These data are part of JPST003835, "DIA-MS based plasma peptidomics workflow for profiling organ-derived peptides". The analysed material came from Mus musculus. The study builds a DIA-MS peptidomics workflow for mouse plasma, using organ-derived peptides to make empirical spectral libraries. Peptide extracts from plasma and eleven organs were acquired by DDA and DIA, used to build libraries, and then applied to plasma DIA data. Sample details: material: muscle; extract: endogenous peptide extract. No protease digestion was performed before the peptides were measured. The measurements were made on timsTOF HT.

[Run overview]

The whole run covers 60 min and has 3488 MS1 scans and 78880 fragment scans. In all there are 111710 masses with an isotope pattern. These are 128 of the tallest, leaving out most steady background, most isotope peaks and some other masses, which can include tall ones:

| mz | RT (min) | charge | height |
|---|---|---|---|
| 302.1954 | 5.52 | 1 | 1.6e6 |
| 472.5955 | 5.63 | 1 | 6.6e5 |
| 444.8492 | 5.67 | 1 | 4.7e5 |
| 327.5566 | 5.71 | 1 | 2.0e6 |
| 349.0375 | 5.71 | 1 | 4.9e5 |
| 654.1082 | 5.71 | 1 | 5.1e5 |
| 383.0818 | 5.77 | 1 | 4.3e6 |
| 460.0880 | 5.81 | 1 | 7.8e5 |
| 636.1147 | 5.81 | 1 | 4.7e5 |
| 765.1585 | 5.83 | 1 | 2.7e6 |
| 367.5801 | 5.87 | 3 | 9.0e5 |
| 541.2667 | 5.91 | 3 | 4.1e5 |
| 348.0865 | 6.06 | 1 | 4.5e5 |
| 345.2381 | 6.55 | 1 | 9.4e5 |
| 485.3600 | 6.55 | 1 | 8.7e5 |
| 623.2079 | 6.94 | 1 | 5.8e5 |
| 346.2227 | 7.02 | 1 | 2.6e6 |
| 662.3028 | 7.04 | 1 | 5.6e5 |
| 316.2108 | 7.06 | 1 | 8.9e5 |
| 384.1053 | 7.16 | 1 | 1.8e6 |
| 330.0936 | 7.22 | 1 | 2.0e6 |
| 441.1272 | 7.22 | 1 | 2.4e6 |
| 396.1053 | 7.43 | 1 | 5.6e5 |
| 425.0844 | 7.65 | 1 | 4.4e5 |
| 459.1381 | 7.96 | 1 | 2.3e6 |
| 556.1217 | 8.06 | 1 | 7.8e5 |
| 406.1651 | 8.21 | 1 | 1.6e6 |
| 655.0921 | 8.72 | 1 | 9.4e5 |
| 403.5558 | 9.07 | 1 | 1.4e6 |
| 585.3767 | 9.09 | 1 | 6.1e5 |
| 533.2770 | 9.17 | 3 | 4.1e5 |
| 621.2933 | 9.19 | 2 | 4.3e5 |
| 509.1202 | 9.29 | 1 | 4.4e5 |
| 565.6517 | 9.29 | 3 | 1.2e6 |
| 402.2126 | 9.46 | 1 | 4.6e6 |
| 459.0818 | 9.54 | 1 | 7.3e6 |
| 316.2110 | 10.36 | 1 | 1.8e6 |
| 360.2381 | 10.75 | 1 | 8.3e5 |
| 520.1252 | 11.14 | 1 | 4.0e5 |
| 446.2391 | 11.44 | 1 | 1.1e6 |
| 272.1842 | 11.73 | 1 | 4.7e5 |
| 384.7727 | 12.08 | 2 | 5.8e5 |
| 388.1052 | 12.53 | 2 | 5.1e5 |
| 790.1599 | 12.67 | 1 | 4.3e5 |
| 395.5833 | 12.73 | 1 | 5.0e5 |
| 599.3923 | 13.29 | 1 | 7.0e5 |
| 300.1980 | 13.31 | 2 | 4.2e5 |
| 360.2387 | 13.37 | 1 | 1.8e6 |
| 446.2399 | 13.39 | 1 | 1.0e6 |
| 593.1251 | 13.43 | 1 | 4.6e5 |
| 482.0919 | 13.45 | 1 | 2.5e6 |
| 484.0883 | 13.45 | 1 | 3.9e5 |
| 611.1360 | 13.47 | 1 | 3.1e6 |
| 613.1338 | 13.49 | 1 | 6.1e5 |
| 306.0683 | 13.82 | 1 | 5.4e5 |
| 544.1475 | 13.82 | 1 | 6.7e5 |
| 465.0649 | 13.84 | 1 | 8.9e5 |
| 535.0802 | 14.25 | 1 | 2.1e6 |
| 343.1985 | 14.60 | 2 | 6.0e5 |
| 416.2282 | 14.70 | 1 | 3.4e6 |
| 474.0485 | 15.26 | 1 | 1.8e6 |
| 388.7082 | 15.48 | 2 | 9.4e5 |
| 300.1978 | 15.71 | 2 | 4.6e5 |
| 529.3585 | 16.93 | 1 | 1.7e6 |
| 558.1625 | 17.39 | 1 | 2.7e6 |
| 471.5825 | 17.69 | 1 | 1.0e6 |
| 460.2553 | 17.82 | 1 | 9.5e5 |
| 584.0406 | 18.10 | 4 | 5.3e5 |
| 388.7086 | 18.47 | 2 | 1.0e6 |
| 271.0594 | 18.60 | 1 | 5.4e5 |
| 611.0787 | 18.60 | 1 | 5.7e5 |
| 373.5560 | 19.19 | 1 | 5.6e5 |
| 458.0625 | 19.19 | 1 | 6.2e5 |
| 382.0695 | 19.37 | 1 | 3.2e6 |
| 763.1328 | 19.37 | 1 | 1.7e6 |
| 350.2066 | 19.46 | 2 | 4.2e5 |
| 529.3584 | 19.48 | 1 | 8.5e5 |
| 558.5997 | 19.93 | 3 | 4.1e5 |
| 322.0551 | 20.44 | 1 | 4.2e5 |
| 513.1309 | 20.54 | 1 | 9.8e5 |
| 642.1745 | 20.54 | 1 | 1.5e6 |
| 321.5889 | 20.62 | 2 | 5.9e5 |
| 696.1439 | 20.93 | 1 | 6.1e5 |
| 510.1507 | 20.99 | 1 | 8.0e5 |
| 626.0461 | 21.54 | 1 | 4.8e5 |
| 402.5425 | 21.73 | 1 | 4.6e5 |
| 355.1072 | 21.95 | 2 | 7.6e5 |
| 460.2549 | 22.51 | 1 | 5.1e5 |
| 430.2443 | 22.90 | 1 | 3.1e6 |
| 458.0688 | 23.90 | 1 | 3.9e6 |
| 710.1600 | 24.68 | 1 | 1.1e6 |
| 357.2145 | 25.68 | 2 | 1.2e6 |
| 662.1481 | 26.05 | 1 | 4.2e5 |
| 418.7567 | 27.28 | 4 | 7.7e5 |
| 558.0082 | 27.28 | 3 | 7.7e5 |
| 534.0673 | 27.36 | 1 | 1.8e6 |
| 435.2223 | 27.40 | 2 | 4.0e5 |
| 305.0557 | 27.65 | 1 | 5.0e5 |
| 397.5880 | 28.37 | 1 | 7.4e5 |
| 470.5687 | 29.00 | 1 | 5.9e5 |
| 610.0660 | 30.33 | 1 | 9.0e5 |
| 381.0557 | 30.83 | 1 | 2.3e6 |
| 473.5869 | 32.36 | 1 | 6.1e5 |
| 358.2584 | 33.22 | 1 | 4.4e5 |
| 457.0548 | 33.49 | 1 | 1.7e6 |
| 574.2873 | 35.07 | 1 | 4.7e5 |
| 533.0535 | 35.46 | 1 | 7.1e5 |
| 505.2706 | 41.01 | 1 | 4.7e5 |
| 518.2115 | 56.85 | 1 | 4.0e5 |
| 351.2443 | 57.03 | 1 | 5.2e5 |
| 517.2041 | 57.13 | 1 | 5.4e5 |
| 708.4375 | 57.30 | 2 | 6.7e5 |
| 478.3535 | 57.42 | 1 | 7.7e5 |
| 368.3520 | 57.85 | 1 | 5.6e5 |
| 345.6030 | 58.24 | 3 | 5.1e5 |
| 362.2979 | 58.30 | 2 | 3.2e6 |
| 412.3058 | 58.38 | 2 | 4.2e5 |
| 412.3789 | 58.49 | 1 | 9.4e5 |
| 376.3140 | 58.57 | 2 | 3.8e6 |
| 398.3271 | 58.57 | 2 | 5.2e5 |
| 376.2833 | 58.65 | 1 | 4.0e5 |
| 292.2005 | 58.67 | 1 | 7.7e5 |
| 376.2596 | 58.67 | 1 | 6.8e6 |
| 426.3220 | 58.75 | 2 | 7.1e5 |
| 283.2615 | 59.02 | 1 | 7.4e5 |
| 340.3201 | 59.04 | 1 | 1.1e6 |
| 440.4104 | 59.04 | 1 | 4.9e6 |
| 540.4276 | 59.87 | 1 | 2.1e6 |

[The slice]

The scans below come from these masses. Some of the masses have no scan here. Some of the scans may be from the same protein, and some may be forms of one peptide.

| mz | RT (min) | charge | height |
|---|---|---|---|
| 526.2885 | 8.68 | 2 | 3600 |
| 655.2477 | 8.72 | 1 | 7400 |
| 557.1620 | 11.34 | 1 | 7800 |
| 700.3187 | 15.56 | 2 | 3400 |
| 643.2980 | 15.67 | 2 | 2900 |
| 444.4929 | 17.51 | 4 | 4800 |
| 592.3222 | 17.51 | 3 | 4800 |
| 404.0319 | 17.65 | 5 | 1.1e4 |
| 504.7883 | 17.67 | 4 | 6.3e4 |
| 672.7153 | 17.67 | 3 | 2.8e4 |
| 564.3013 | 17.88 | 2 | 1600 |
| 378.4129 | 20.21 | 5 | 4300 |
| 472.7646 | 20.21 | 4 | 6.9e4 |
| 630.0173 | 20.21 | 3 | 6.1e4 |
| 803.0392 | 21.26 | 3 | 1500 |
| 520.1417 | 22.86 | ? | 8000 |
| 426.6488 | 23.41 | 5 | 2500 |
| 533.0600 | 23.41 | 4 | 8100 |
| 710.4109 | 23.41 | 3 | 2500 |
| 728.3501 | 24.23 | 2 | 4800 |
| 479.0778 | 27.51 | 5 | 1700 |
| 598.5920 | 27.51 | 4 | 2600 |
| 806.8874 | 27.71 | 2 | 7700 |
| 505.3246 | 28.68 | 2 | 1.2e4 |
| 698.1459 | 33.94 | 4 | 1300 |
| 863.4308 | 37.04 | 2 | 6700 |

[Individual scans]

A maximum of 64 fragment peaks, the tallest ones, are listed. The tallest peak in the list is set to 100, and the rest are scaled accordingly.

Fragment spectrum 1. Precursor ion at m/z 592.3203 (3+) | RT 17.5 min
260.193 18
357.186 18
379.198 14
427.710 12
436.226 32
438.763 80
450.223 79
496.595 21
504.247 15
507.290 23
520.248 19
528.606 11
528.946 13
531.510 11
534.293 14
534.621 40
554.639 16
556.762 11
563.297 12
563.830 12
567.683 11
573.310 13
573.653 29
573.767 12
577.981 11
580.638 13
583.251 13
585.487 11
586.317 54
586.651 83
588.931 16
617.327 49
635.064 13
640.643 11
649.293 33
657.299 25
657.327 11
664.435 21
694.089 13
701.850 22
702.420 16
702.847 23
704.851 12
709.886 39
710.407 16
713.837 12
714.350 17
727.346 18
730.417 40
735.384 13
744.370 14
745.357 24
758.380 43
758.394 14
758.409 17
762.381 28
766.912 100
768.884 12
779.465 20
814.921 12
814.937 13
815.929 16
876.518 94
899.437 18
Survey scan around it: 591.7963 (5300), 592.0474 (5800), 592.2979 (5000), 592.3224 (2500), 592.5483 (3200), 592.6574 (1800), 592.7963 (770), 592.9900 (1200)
ID: GGKNYELHPDKYILK
Conf.: 99%
Also possible: -
Annotated peaks: y2 260.193; b4 357.186; y7++ 438.763; b8++ 450.223; int(PDKY) 504.247; y8++ 507.290; b5 520.248; y9++ 563.830; y14+++ 573.310; precursor-H2O+++ 586.317; precursor-NH3+++ 586.651; int(PDKYI) 617.327; b6 649.293; y5 664.435; b12++ 701.850; y11++ 709.886; int(PDKYIL) 730.417; b7-H2O 744.370; b7-NH3 745.357; b13++ 758.380; y12-NH3++ 758.394; b7 762.381; y12++ 766.912; y6 779.465; b14++ 814.921; y7 876.518; b8 899.437

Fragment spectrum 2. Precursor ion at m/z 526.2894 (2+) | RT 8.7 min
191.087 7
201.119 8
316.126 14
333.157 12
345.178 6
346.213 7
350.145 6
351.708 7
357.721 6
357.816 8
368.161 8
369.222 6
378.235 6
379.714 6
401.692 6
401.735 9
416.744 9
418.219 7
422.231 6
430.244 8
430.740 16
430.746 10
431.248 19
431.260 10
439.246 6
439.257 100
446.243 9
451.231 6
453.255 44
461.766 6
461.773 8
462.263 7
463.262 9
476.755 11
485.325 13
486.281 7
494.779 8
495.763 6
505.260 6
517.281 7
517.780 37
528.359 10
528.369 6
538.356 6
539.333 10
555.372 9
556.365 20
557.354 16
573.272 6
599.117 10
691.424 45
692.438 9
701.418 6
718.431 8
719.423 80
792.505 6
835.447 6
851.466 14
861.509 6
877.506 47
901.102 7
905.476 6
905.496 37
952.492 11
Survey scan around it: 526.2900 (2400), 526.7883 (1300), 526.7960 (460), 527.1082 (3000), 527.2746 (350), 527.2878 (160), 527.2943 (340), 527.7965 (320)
ID: VTRKAYWQ
Conf.: 95%
Also possible: -
Annotated peaks: y2-NH3 316.126; y2 333.157; b7++ 453.255; y7++ 476.755; b4 485.325; precursor-H2O++ 517.281; precursor-NH3++ 517.780; b5-H2O 538.356; b5-NH3 539.333; b5 556.365; a6 691.424; b6-H2O 701.418; b6 719.423; y6 851.466; a7 877.506; b7 905.496; y7 952.492

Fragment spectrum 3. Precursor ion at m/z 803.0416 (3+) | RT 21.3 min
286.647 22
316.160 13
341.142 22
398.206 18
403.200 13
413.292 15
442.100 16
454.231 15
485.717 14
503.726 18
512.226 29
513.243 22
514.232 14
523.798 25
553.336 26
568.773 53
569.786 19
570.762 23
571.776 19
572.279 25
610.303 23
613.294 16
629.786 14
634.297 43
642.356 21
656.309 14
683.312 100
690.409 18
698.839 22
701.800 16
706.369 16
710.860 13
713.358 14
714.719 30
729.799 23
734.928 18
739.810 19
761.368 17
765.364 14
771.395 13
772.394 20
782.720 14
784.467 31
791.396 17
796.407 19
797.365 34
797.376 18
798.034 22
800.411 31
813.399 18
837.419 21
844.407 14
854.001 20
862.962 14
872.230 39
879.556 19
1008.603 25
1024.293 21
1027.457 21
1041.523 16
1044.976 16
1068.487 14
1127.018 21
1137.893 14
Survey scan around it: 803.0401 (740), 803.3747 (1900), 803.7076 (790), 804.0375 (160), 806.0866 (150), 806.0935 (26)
ID: RDPEGQPGGELMLGGTDSKYYH
Conf.: 90%
Also possible: -
Annotated peaks: int(PGGEL) 454.231; y8++ 485.717; b10++ 512.226; y9++ 514.232; b11++ 568.773; y10++ 570.762; y4 610.303; b12++ 634.297; b6 683.312; precursor-NH3+++ 797.365; y9 1027.457; b20++ 1044.976; y20++ 1068.487

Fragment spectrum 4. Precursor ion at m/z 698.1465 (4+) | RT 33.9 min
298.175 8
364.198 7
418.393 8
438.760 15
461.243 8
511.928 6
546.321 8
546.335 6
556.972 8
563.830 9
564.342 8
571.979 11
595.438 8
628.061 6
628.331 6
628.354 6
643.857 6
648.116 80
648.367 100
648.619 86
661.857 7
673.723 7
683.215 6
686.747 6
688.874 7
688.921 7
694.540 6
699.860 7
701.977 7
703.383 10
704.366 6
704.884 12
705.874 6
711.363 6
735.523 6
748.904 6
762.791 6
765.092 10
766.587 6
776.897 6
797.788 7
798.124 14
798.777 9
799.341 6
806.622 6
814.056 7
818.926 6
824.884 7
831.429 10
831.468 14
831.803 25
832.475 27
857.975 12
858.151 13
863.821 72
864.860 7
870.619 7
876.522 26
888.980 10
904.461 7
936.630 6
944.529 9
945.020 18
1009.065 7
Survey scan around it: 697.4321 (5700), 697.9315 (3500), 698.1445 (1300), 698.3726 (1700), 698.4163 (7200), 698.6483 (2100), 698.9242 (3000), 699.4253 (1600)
Against scan 1, this peptide measures about 1014.62 Da heavier. Shared peaks include scan 1's y7, y7++ and y9++.
ID: SLPTVYLKLGGKNYELHPDKYILK
Conf.: 90%
Also possible: -
Annotated peaks: b3 298.175; y7++ 438.760; y9++ 563.830; y10++ 628.354; y22++++ 648.116; y22++++ isotope 648.367; y22++++ 2nd isotope 648.619; y20+++ 797.788; y20+++ isotope 798.124; y21+++ 831.468; y21+++ isotope 831.803; y22+++ 863.821; y7 876.522; y16++ 944.529

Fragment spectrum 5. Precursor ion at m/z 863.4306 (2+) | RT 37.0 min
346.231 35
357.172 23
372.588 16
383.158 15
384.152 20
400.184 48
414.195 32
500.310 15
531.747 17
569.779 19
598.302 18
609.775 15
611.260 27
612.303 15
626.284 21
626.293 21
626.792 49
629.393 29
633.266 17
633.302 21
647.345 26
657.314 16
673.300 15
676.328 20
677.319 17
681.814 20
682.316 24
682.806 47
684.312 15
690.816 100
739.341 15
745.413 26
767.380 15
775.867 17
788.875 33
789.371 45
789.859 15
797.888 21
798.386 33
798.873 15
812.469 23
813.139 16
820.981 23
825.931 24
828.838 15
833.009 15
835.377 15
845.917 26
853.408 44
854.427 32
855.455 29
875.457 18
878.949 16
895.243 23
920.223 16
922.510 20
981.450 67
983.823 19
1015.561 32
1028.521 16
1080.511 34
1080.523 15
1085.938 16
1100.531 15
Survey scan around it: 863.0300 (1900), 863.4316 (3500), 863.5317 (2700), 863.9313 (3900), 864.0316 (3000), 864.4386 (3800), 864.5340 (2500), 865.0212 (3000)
ID: QVHMDQLEVGNELTL
Conf.: 90%
Also possible: -
Annotated peaks: y3 346.231; int(EVGN) 400.184; b9-H2O++ 531.747; b5 611.260; b11++ 626.293; b12-H2O++ 681.814; b12-H2O++ isotope 682.316; b12++ 690.816; y7 745.413; b14-H2O++ 788.875; b14-NH3++ 789.371; b14++ 797.888; b14++ isotope 798.386; b7-NH3 835.377; precursor-H2O++ 854.427; b8 981.450; b9 1080.511

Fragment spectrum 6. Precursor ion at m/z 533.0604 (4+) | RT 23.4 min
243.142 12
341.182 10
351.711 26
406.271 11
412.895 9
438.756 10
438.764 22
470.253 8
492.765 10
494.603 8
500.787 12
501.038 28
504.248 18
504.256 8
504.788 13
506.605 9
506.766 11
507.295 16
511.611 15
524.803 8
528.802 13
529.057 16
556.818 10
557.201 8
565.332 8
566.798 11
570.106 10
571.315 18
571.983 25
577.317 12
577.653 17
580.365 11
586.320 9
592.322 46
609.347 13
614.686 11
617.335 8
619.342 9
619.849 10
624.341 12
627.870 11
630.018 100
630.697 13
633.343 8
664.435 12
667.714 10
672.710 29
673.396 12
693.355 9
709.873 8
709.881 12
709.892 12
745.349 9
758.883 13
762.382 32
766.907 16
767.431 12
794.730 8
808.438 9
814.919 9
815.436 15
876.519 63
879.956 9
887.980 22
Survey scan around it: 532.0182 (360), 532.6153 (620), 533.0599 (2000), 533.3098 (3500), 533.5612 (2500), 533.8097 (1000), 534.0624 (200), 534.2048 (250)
Compared with scan 1, the neutral mass is about 354.27 Da heavier. The peaks in common include that scan's y5, y7, y7++, y8++, y11++ and y12++.
ID: LKLGGKNYELHPDKYILK
Conf.: 99%
Also possible: -
Annotated peaks: int(PDK) 341.182; y7++ 438.764; int(PDKY) 504.248; y17++++ 504.788; y8++ 507.295; y12+++ 511.611; precursor-NH3++++ 528.802; precursor-NH3++++ isotope 529.057; b15+++ 586.320; y15+++ 592.322; int(PDKYI) 617.335; y10-H2O++ 619.342; y10-NH3++ 619.849; y16+++ 630.018; y5 664.435; y17+++ 672.710; y11++ 709.892; y12++ 766.907; y7 876.519; y15++ 887.980

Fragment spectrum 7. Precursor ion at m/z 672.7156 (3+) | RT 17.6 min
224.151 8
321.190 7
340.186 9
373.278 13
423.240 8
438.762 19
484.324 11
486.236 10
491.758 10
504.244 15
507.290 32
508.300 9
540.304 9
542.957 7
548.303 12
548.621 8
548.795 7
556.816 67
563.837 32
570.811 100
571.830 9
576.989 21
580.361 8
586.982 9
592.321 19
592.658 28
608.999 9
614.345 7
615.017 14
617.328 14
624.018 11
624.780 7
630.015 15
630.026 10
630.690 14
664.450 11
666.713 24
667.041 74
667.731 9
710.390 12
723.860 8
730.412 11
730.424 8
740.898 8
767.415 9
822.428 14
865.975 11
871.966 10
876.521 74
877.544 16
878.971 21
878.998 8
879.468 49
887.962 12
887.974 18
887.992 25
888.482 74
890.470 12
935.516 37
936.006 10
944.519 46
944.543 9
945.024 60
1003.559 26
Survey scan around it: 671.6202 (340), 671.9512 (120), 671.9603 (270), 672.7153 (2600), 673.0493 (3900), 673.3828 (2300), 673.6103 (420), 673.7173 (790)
Compared with scan 6, this peptide measures about 113.09 Da lighter. Shared peaks include that scan's y7, y7++, y8++, y15++, y15+++ and y16+++.
ID: KLGGKNYELHPDKYILK
Conf.: 99%
Also possible: -
Annotated peaks: y3 373.278; y7++ 438.762; b5 484.324; int(PDKY) 504.244; y8++ 507.290; y9++ 563.837; b10++ 570.811; b6-H2O 580.361; y15+++ 592.321; y15+++ isotope 592.658; int(PDKYI) 617.328; y16+++ 630.015; precursor-H2O+++ 666.713; precursor-NH3+++ 667.041; int(PDKYIL) 730.412; b13++ 740.898; b14++ 822.428; y7 876.521; b15++ 878.971; y15-NH3++ 879.468; y15++ 887.974; b8 890.470; b16++ 935.516; y16-NH3++ 936.006; y16++ 944.519; y16++ isotope 945.024; b9 1003.559

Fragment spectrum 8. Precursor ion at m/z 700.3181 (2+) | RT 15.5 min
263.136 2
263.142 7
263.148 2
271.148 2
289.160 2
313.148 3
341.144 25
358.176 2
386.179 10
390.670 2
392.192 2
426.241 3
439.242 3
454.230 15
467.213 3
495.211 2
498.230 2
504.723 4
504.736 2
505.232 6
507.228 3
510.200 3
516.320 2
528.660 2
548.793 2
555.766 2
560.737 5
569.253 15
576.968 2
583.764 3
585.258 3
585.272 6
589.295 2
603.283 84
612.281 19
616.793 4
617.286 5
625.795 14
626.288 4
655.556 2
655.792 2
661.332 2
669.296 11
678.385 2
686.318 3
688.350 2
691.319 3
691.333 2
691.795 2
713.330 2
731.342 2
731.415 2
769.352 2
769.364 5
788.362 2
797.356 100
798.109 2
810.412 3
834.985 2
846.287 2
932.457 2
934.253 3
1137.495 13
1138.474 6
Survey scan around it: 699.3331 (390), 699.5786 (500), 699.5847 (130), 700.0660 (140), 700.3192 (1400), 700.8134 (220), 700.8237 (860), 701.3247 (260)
ID: NRDPEGQPGGELM
Conf.: 99%
Also possible: -
Annotated peaks: y2 263.142; b2 271.148; int(PGGE) 341.144; b3 386.179; b7-NH3++ 390.670; y3 392.192; int(PGGEL) 454.230; b9-H2O++ 467.213; int(RDPE) 498.230; b10++ 504.723; b11-NH3++ 560.737; b11++ 569.253; y6-H2O 585.272; y6 603.283; b5 612.281; b12-H2O++ 616.793; b12-NH3++ 617.286; b12++ 625.795; b6 669.296; precursor-H2O++ 691.319; y7-H2O 713.330; y7 731.342; a7 769.364; y8 788.362; b7 797.356; b11 1137.495

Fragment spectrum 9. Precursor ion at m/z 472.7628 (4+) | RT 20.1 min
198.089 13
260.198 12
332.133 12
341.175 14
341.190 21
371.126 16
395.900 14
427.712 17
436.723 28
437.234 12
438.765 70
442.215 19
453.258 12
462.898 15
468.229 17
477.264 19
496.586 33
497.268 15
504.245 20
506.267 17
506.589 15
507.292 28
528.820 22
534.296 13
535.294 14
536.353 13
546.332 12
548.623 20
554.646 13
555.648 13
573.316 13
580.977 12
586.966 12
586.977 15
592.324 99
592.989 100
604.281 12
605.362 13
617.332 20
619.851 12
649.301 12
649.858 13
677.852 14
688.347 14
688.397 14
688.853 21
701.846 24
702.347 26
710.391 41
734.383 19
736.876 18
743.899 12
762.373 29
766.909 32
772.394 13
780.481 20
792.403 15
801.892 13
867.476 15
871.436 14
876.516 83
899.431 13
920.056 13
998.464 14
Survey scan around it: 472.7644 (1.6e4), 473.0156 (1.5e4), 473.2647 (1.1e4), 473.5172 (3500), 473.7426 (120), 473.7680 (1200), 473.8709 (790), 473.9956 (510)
Relative to scan 1, this peptide measures about 113.08 Da heavier. Shared peaks include that scan's y2, y7, y7++, y8++, y12++ and y14+++. Shifted by that mass: scan 1's b6 to 762.373 (b7 here).
ID: LGGKNYELHPDKYILK
Conf.: 99%
Also possible: -
Annotated peaks: y2 260.198; y7++ 438.765; int(PDKY) 504.245; y8++ 507.292; y4 536.353; y14+++ 573.316; y15+++ 592.324; b11-NH3++ 604.281; int(PDKYI) 617.332; y10-NH3++ 619.851; a7 734.383; b7 762.373; y12++ 766.909; y7 876.516

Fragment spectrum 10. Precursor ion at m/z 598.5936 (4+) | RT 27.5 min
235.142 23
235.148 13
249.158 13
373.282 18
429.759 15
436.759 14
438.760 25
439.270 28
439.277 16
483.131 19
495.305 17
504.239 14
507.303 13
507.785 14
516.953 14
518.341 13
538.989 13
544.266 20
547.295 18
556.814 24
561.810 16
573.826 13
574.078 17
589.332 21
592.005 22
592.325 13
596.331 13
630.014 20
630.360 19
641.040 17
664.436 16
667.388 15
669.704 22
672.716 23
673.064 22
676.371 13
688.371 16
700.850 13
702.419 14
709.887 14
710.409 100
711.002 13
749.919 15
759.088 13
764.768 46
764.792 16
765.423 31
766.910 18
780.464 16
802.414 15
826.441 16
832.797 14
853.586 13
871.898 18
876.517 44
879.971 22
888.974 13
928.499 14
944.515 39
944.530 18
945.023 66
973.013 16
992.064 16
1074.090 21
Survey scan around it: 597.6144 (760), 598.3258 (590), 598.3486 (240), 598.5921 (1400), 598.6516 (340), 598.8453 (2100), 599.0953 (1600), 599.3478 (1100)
Relative to scan 6, the neutral mass is about 262.13 Da heavier. Shared peaks include that scan's y5, y7, y7++, y11++, y12++, y15+++, y16+++ and y17+++.
ID: VYLKLGGKNYELHPDKYILK
Conf.: 99%
Also possible: -
Annotated peaks: a2 235.142; y3 373.282; y7-H2O++ 429.759; y7++ 438.760; y19++++ 573.826; y19++++ isotope 574.078; y15+++ 592.325; y16+++ 630.014; y5 664.436; y17+++ 672.716; y11++ 709.887; y18+++ 710.409; b13-NH3++ 749.919; y19+++ 764.768; y12++ 766.910; y7 876.517; b16++ 928.499; y16++ 944.515; y16++ isotope 945.023

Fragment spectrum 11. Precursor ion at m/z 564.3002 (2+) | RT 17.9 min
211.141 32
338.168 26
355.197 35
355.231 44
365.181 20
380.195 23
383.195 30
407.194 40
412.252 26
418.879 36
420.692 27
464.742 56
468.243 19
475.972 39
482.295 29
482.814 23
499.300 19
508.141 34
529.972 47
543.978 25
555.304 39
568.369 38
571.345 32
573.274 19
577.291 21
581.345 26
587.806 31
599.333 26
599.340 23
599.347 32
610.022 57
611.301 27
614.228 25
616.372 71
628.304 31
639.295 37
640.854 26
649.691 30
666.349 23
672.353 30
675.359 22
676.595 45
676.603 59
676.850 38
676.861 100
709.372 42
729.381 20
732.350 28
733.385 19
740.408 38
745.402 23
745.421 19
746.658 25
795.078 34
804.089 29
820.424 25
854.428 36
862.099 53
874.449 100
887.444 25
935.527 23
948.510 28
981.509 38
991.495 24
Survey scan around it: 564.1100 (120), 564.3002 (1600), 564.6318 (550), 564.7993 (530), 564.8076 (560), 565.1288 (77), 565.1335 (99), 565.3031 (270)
ID: GPVEEVKELQ
Conf.: 99%
Also possible: -
Annotated peaks: a4 355.197; b4-H2O 365.181; b4 383.195; precursor-H2O++ 555.304; y5-NH3 599.340; b6 611.301; y5 616.372; y6 745.402; y7 874.449; b9 981.509

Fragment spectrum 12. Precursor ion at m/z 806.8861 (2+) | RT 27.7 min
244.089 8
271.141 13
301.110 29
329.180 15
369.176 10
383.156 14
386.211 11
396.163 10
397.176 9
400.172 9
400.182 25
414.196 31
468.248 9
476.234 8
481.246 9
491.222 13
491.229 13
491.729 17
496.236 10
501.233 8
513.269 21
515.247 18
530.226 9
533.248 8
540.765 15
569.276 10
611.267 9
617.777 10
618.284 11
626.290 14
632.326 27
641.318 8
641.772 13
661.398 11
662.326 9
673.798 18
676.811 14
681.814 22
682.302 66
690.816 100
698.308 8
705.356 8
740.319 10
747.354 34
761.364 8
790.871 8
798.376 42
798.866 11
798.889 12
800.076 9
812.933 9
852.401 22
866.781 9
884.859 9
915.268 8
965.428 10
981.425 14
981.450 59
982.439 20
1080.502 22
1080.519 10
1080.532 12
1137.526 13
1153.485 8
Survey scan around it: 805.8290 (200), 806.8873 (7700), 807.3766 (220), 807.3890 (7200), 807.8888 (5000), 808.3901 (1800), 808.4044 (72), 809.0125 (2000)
Relative to scan 5, the neutral mass is about 113.09 Da lighter. Recurring here: scan 5's b5, b8, b9, b11++ and b12++. Shifted by that mass: scan 5's y7 to 632.326 (y6 here).
ID: QVHMDQLEVGNELT
Conf.: 99%
Also possible: -
Annotated peaks: int(VGN) 271.141; int(EVGN) 400.182; y4 476.234; b8++ 491.229; b4 496.236; y5-H2O 515.247; y5 533.248; b9++ 540.765; b10++ 569.276; b5 611.267; b11-NH3++ 617.777; b11-NH3++ isotope 618.284; b11++ 626.290; y6 632.326; b12-H2O++ 681.814; b12-NH3++ 682.302; b12++ 690.816; b13++ 747.354; y7 761.364; precursor-NH3++ 798.376; b7 852.401; b8 981.450; b9 1080.519; b10 1137.526

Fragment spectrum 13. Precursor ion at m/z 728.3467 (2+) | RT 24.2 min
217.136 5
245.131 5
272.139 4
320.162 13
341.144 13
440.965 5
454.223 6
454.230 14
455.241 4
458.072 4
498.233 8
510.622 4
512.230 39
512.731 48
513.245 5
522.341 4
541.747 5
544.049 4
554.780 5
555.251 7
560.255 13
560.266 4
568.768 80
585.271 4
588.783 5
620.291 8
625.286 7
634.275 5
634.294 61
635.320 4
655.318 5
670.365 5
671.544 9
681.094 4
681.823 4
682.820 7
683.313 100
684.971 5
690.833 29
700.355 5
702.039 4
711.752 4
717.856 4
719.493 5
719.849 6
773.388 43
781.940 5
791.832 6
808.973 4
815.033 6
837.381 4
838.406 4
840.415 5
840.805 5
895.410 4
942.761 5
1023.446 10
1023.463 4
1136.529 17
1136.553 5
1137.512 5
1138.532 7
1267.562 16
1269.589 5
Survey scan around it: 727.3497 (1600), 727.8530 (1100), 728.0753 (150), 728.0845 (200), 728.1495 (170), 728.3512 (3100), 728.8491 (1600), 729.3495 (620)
Against scan 3, the neutral mass is about 951.42 Da lighter. Shared peaks include that scan's b6, b10++, b11++ and b12++.
ID: RDPEGQPGGELMLG
Conf.: 99%
Also possible: -
Annotated peaks: int(LM-CO) 217.136; int(LM) 245.131; b2 272.139; y3 320.162; int(PGGE) 341.144; int(PGGEL) 454.230; b4 498.233; b10++ 512.230; b10++ isotope 512.731; b5 555.251; b11-NH3++ 560.255; b11++ 568.768; int(PGGELM) 585.271; b12-H2O++ 625.286; b12++ 634.294; a6 655.318; b13-H2O++ 681.823; b6 683.313; b13++ 690.833; precursor-NH3++ 719.849; y8 773.388; b8 837.381; b10 1023.446; b11 1136.529; b12 1267.562

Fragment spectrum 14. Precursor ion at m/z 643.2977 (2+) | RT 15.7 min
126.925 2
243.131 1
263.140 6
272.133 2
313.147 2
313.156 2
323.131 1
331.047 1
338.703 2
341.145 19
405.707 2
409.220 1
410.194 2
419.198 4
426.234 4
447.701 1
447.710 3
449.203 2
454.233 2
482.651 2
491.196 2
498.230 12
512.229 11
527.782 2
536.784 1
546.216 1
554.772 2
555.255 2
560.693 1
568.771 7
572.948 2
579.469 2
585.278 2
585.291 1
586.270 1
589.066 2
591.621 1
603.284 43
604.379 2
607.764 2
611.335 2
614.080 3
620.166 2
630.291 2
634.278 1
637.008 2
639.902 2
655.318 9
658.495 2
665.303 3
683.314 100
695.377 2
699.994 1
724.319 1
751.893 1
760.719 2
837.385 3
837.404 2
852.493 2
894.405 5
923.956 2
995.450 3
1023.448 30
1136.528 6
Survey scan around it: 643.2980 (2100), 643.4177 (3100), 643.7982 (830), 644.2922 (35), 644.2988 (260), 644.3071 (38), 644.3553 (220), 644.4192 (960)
Against scan 8, this peptide measures about 114.04 Da lighter. Recurring here: that scan's y2 and y6. Moved by the same mass, divided by the ion's charge: that scan's b3 to 272.133 (b2 here), b5 to 498.230 (b4 here), b6 to 555.255 (b5 here), b7 to 683.314 (b6 here), b10++ to 447.710 (b9++ here).
ID: RDPEGQPGGELM
Conf.: 99%
Also possible: -
Annotated peaks: y2 263.140; b2 272.133; int(PGGE) 341.145; b8-H2O++ 410.194; b8++ 419.198; b9++ 447.710; y4 449.203; int(PGGEL) 454.233; b4 498.230; b10++ 512.229; b5 555.255; b11++ 568.771; y6-H2O 585.278; y6 603.284; a6 655.318; b6-H2O 665.303; b6 683.314; b8 837.385; b9 894.405; a10 995.450; b10 1023.448; b11 1136.528

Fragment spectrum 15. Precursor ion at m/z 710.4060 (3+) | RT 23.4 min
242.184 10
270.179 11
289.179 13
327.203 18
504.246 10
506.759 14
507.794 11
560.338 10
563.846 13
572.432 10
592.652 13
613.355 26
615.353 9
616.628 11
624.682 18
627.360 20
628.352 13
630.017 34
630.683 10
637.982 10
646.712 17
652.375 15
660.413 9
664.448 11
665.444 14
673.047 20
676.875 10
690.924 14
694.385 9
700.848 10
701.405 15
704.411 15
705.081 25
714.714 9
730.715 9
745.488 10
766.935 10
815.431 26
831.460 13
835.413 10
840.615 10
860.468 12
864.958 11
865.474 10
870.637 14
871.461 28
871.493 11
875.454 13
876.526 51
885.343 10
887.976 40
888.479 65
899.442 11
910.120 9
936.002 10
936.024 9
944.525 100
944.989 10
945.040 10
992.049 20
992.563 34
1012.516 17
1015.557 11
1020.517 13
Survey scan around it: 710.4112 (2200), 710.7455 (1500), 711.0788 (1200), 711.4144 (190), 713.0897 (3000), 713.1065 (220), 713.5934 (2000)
Same neutral mass as scan 6, at another charge and at about the same time. Recurring here: scan 6's y5, y7, y15++ and y16+++.
ID: LKLGGKNYELHPDKYILK
Conf.: 90%
Also possible: -
Annotated peaks: b2 242.184; int(PDKY) 504.246; b11++ 627.360; y10++ 628.352; y16+++ 630.017; y5 664.448; precursor-H2O+++ 704.411; y7 876.526; y15++ 887.976; y15++ isotope 888.479; y16-NH3++ 936.002; y16++ 944.525; b17++ 992.049

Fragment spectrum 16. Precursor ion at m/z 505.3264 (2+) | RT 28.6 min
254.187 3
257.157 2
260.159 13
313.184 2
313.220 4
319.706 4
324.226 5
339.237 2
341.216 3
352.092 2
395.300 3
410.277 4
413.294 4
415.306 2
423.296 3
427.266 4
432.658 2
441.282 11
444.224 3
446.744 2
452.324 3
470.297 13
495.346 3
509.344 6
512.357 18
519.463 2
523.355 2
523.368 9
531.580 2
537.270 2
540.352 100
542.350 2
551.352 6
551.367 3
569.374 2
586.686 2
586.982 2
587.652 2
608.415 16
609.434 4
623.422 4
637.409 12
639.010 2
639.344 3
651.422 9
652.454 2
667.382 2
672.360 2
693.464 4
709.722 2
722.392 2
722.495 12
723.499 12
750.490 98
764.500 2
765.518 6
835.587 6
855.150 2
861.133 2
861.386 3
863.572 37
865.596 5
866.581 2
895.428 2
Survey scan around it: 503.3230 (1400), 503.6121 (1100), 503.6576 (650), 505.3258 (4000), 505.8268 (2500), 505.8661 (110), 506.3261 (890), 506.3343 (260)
ID: KAIGAVPLIQ
Conf.: 99%
Also possible: -
Annotated peaks: y2 260.159; b3 313.220; int(PLI) 324.226; int(VPLI) 423.296; b5 441.282; y4 470.297; a6 512.357; b6 540.352; y5 569.374; b7 637.409; a8 722.495; b8 750.490; b9 863.572

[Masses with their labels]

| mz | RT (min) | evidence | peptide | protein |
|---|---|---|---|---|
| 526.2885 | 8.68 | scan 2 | VTRKAYWQ | Ctsd |
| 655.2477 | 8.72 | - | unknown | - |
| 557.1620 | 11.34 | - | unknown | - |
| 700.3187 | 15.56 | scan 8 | NRDPEGQPGGELM | Ctsd |
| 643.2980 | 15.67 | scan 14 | RDPEGQPGGELM | Ctsd |
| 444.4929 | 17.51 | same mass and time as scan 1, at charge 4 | GGKNYELHPDKYILK | Ctsd |
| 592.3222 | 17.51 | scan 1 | GGKNYELHPDKYILK | Ctsd |
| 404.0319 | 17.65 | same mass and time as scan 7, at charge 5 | KLGGKNYELHPDKYILK | Ctsd |
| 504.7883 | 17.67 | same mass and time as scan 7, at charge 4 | KLGGKNYELHPDKYILK | Ctsd |
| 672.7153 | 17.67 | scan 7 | KLGGKNYELHPDKYILK | Ctsd |
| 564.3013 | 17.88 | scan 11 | GPVEEVKELQ | Ctsd |
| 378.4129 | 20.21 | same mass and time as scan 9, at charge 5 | LGGKNYELHPDKYILK | Ctsd |
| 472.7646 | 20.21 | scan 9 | LGGKNYELHPDKYILK | Ctsd |
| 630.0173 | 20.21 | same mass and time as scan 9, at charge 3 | LGGKNYELHPDKYILK | Ctsd |
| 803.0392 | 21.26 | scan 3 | RDPEGQPGGELMLGGTDSKYYH | Ctsd |
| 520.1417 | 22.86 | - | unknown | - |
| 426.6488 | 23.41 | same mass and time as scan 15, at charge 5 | LKLGGKNYELHPDKYILK | Ctsd |
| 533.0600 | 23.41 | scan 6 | LKLGGKNYELHPDKYILK | Ctsd |
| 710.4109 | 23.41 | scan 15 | LKLGGKNYELHPDKYILK | Ctsd |
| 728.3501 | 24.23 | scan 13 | RDPEGQPGGELMLG | Ctsd |
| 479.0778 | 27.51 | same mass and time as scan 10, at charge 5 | VYLKLGGKNYELHPDKYILK | Ctsd |
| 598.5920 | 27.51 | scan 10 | VYLKLGGKNYELHPDKYILK | Ctsd |
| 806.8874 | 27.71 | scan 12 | QVHMDQLEVGNELT | Ctsd |
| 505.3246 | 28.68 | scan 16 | KAIGAVPLIQ | Ctsd |
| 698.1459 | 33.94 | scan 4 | SLPTVYLKLGGKNYELHPDKYILK | Ctsd |
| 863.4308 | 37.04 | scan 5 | QVHMDQLEVGNELTL | Ctsd |

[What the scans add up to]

- Scans 1, 2, 3, 4, 5, 6, 7, 8, 9, 10, 11, 12, 13, 14, 15 and 16: 15 peptides of Cathepsin D (Ctsd, P18242). These scans cover residues 232-254, 262-283, 301-320 and 332-355 of its 410 residues.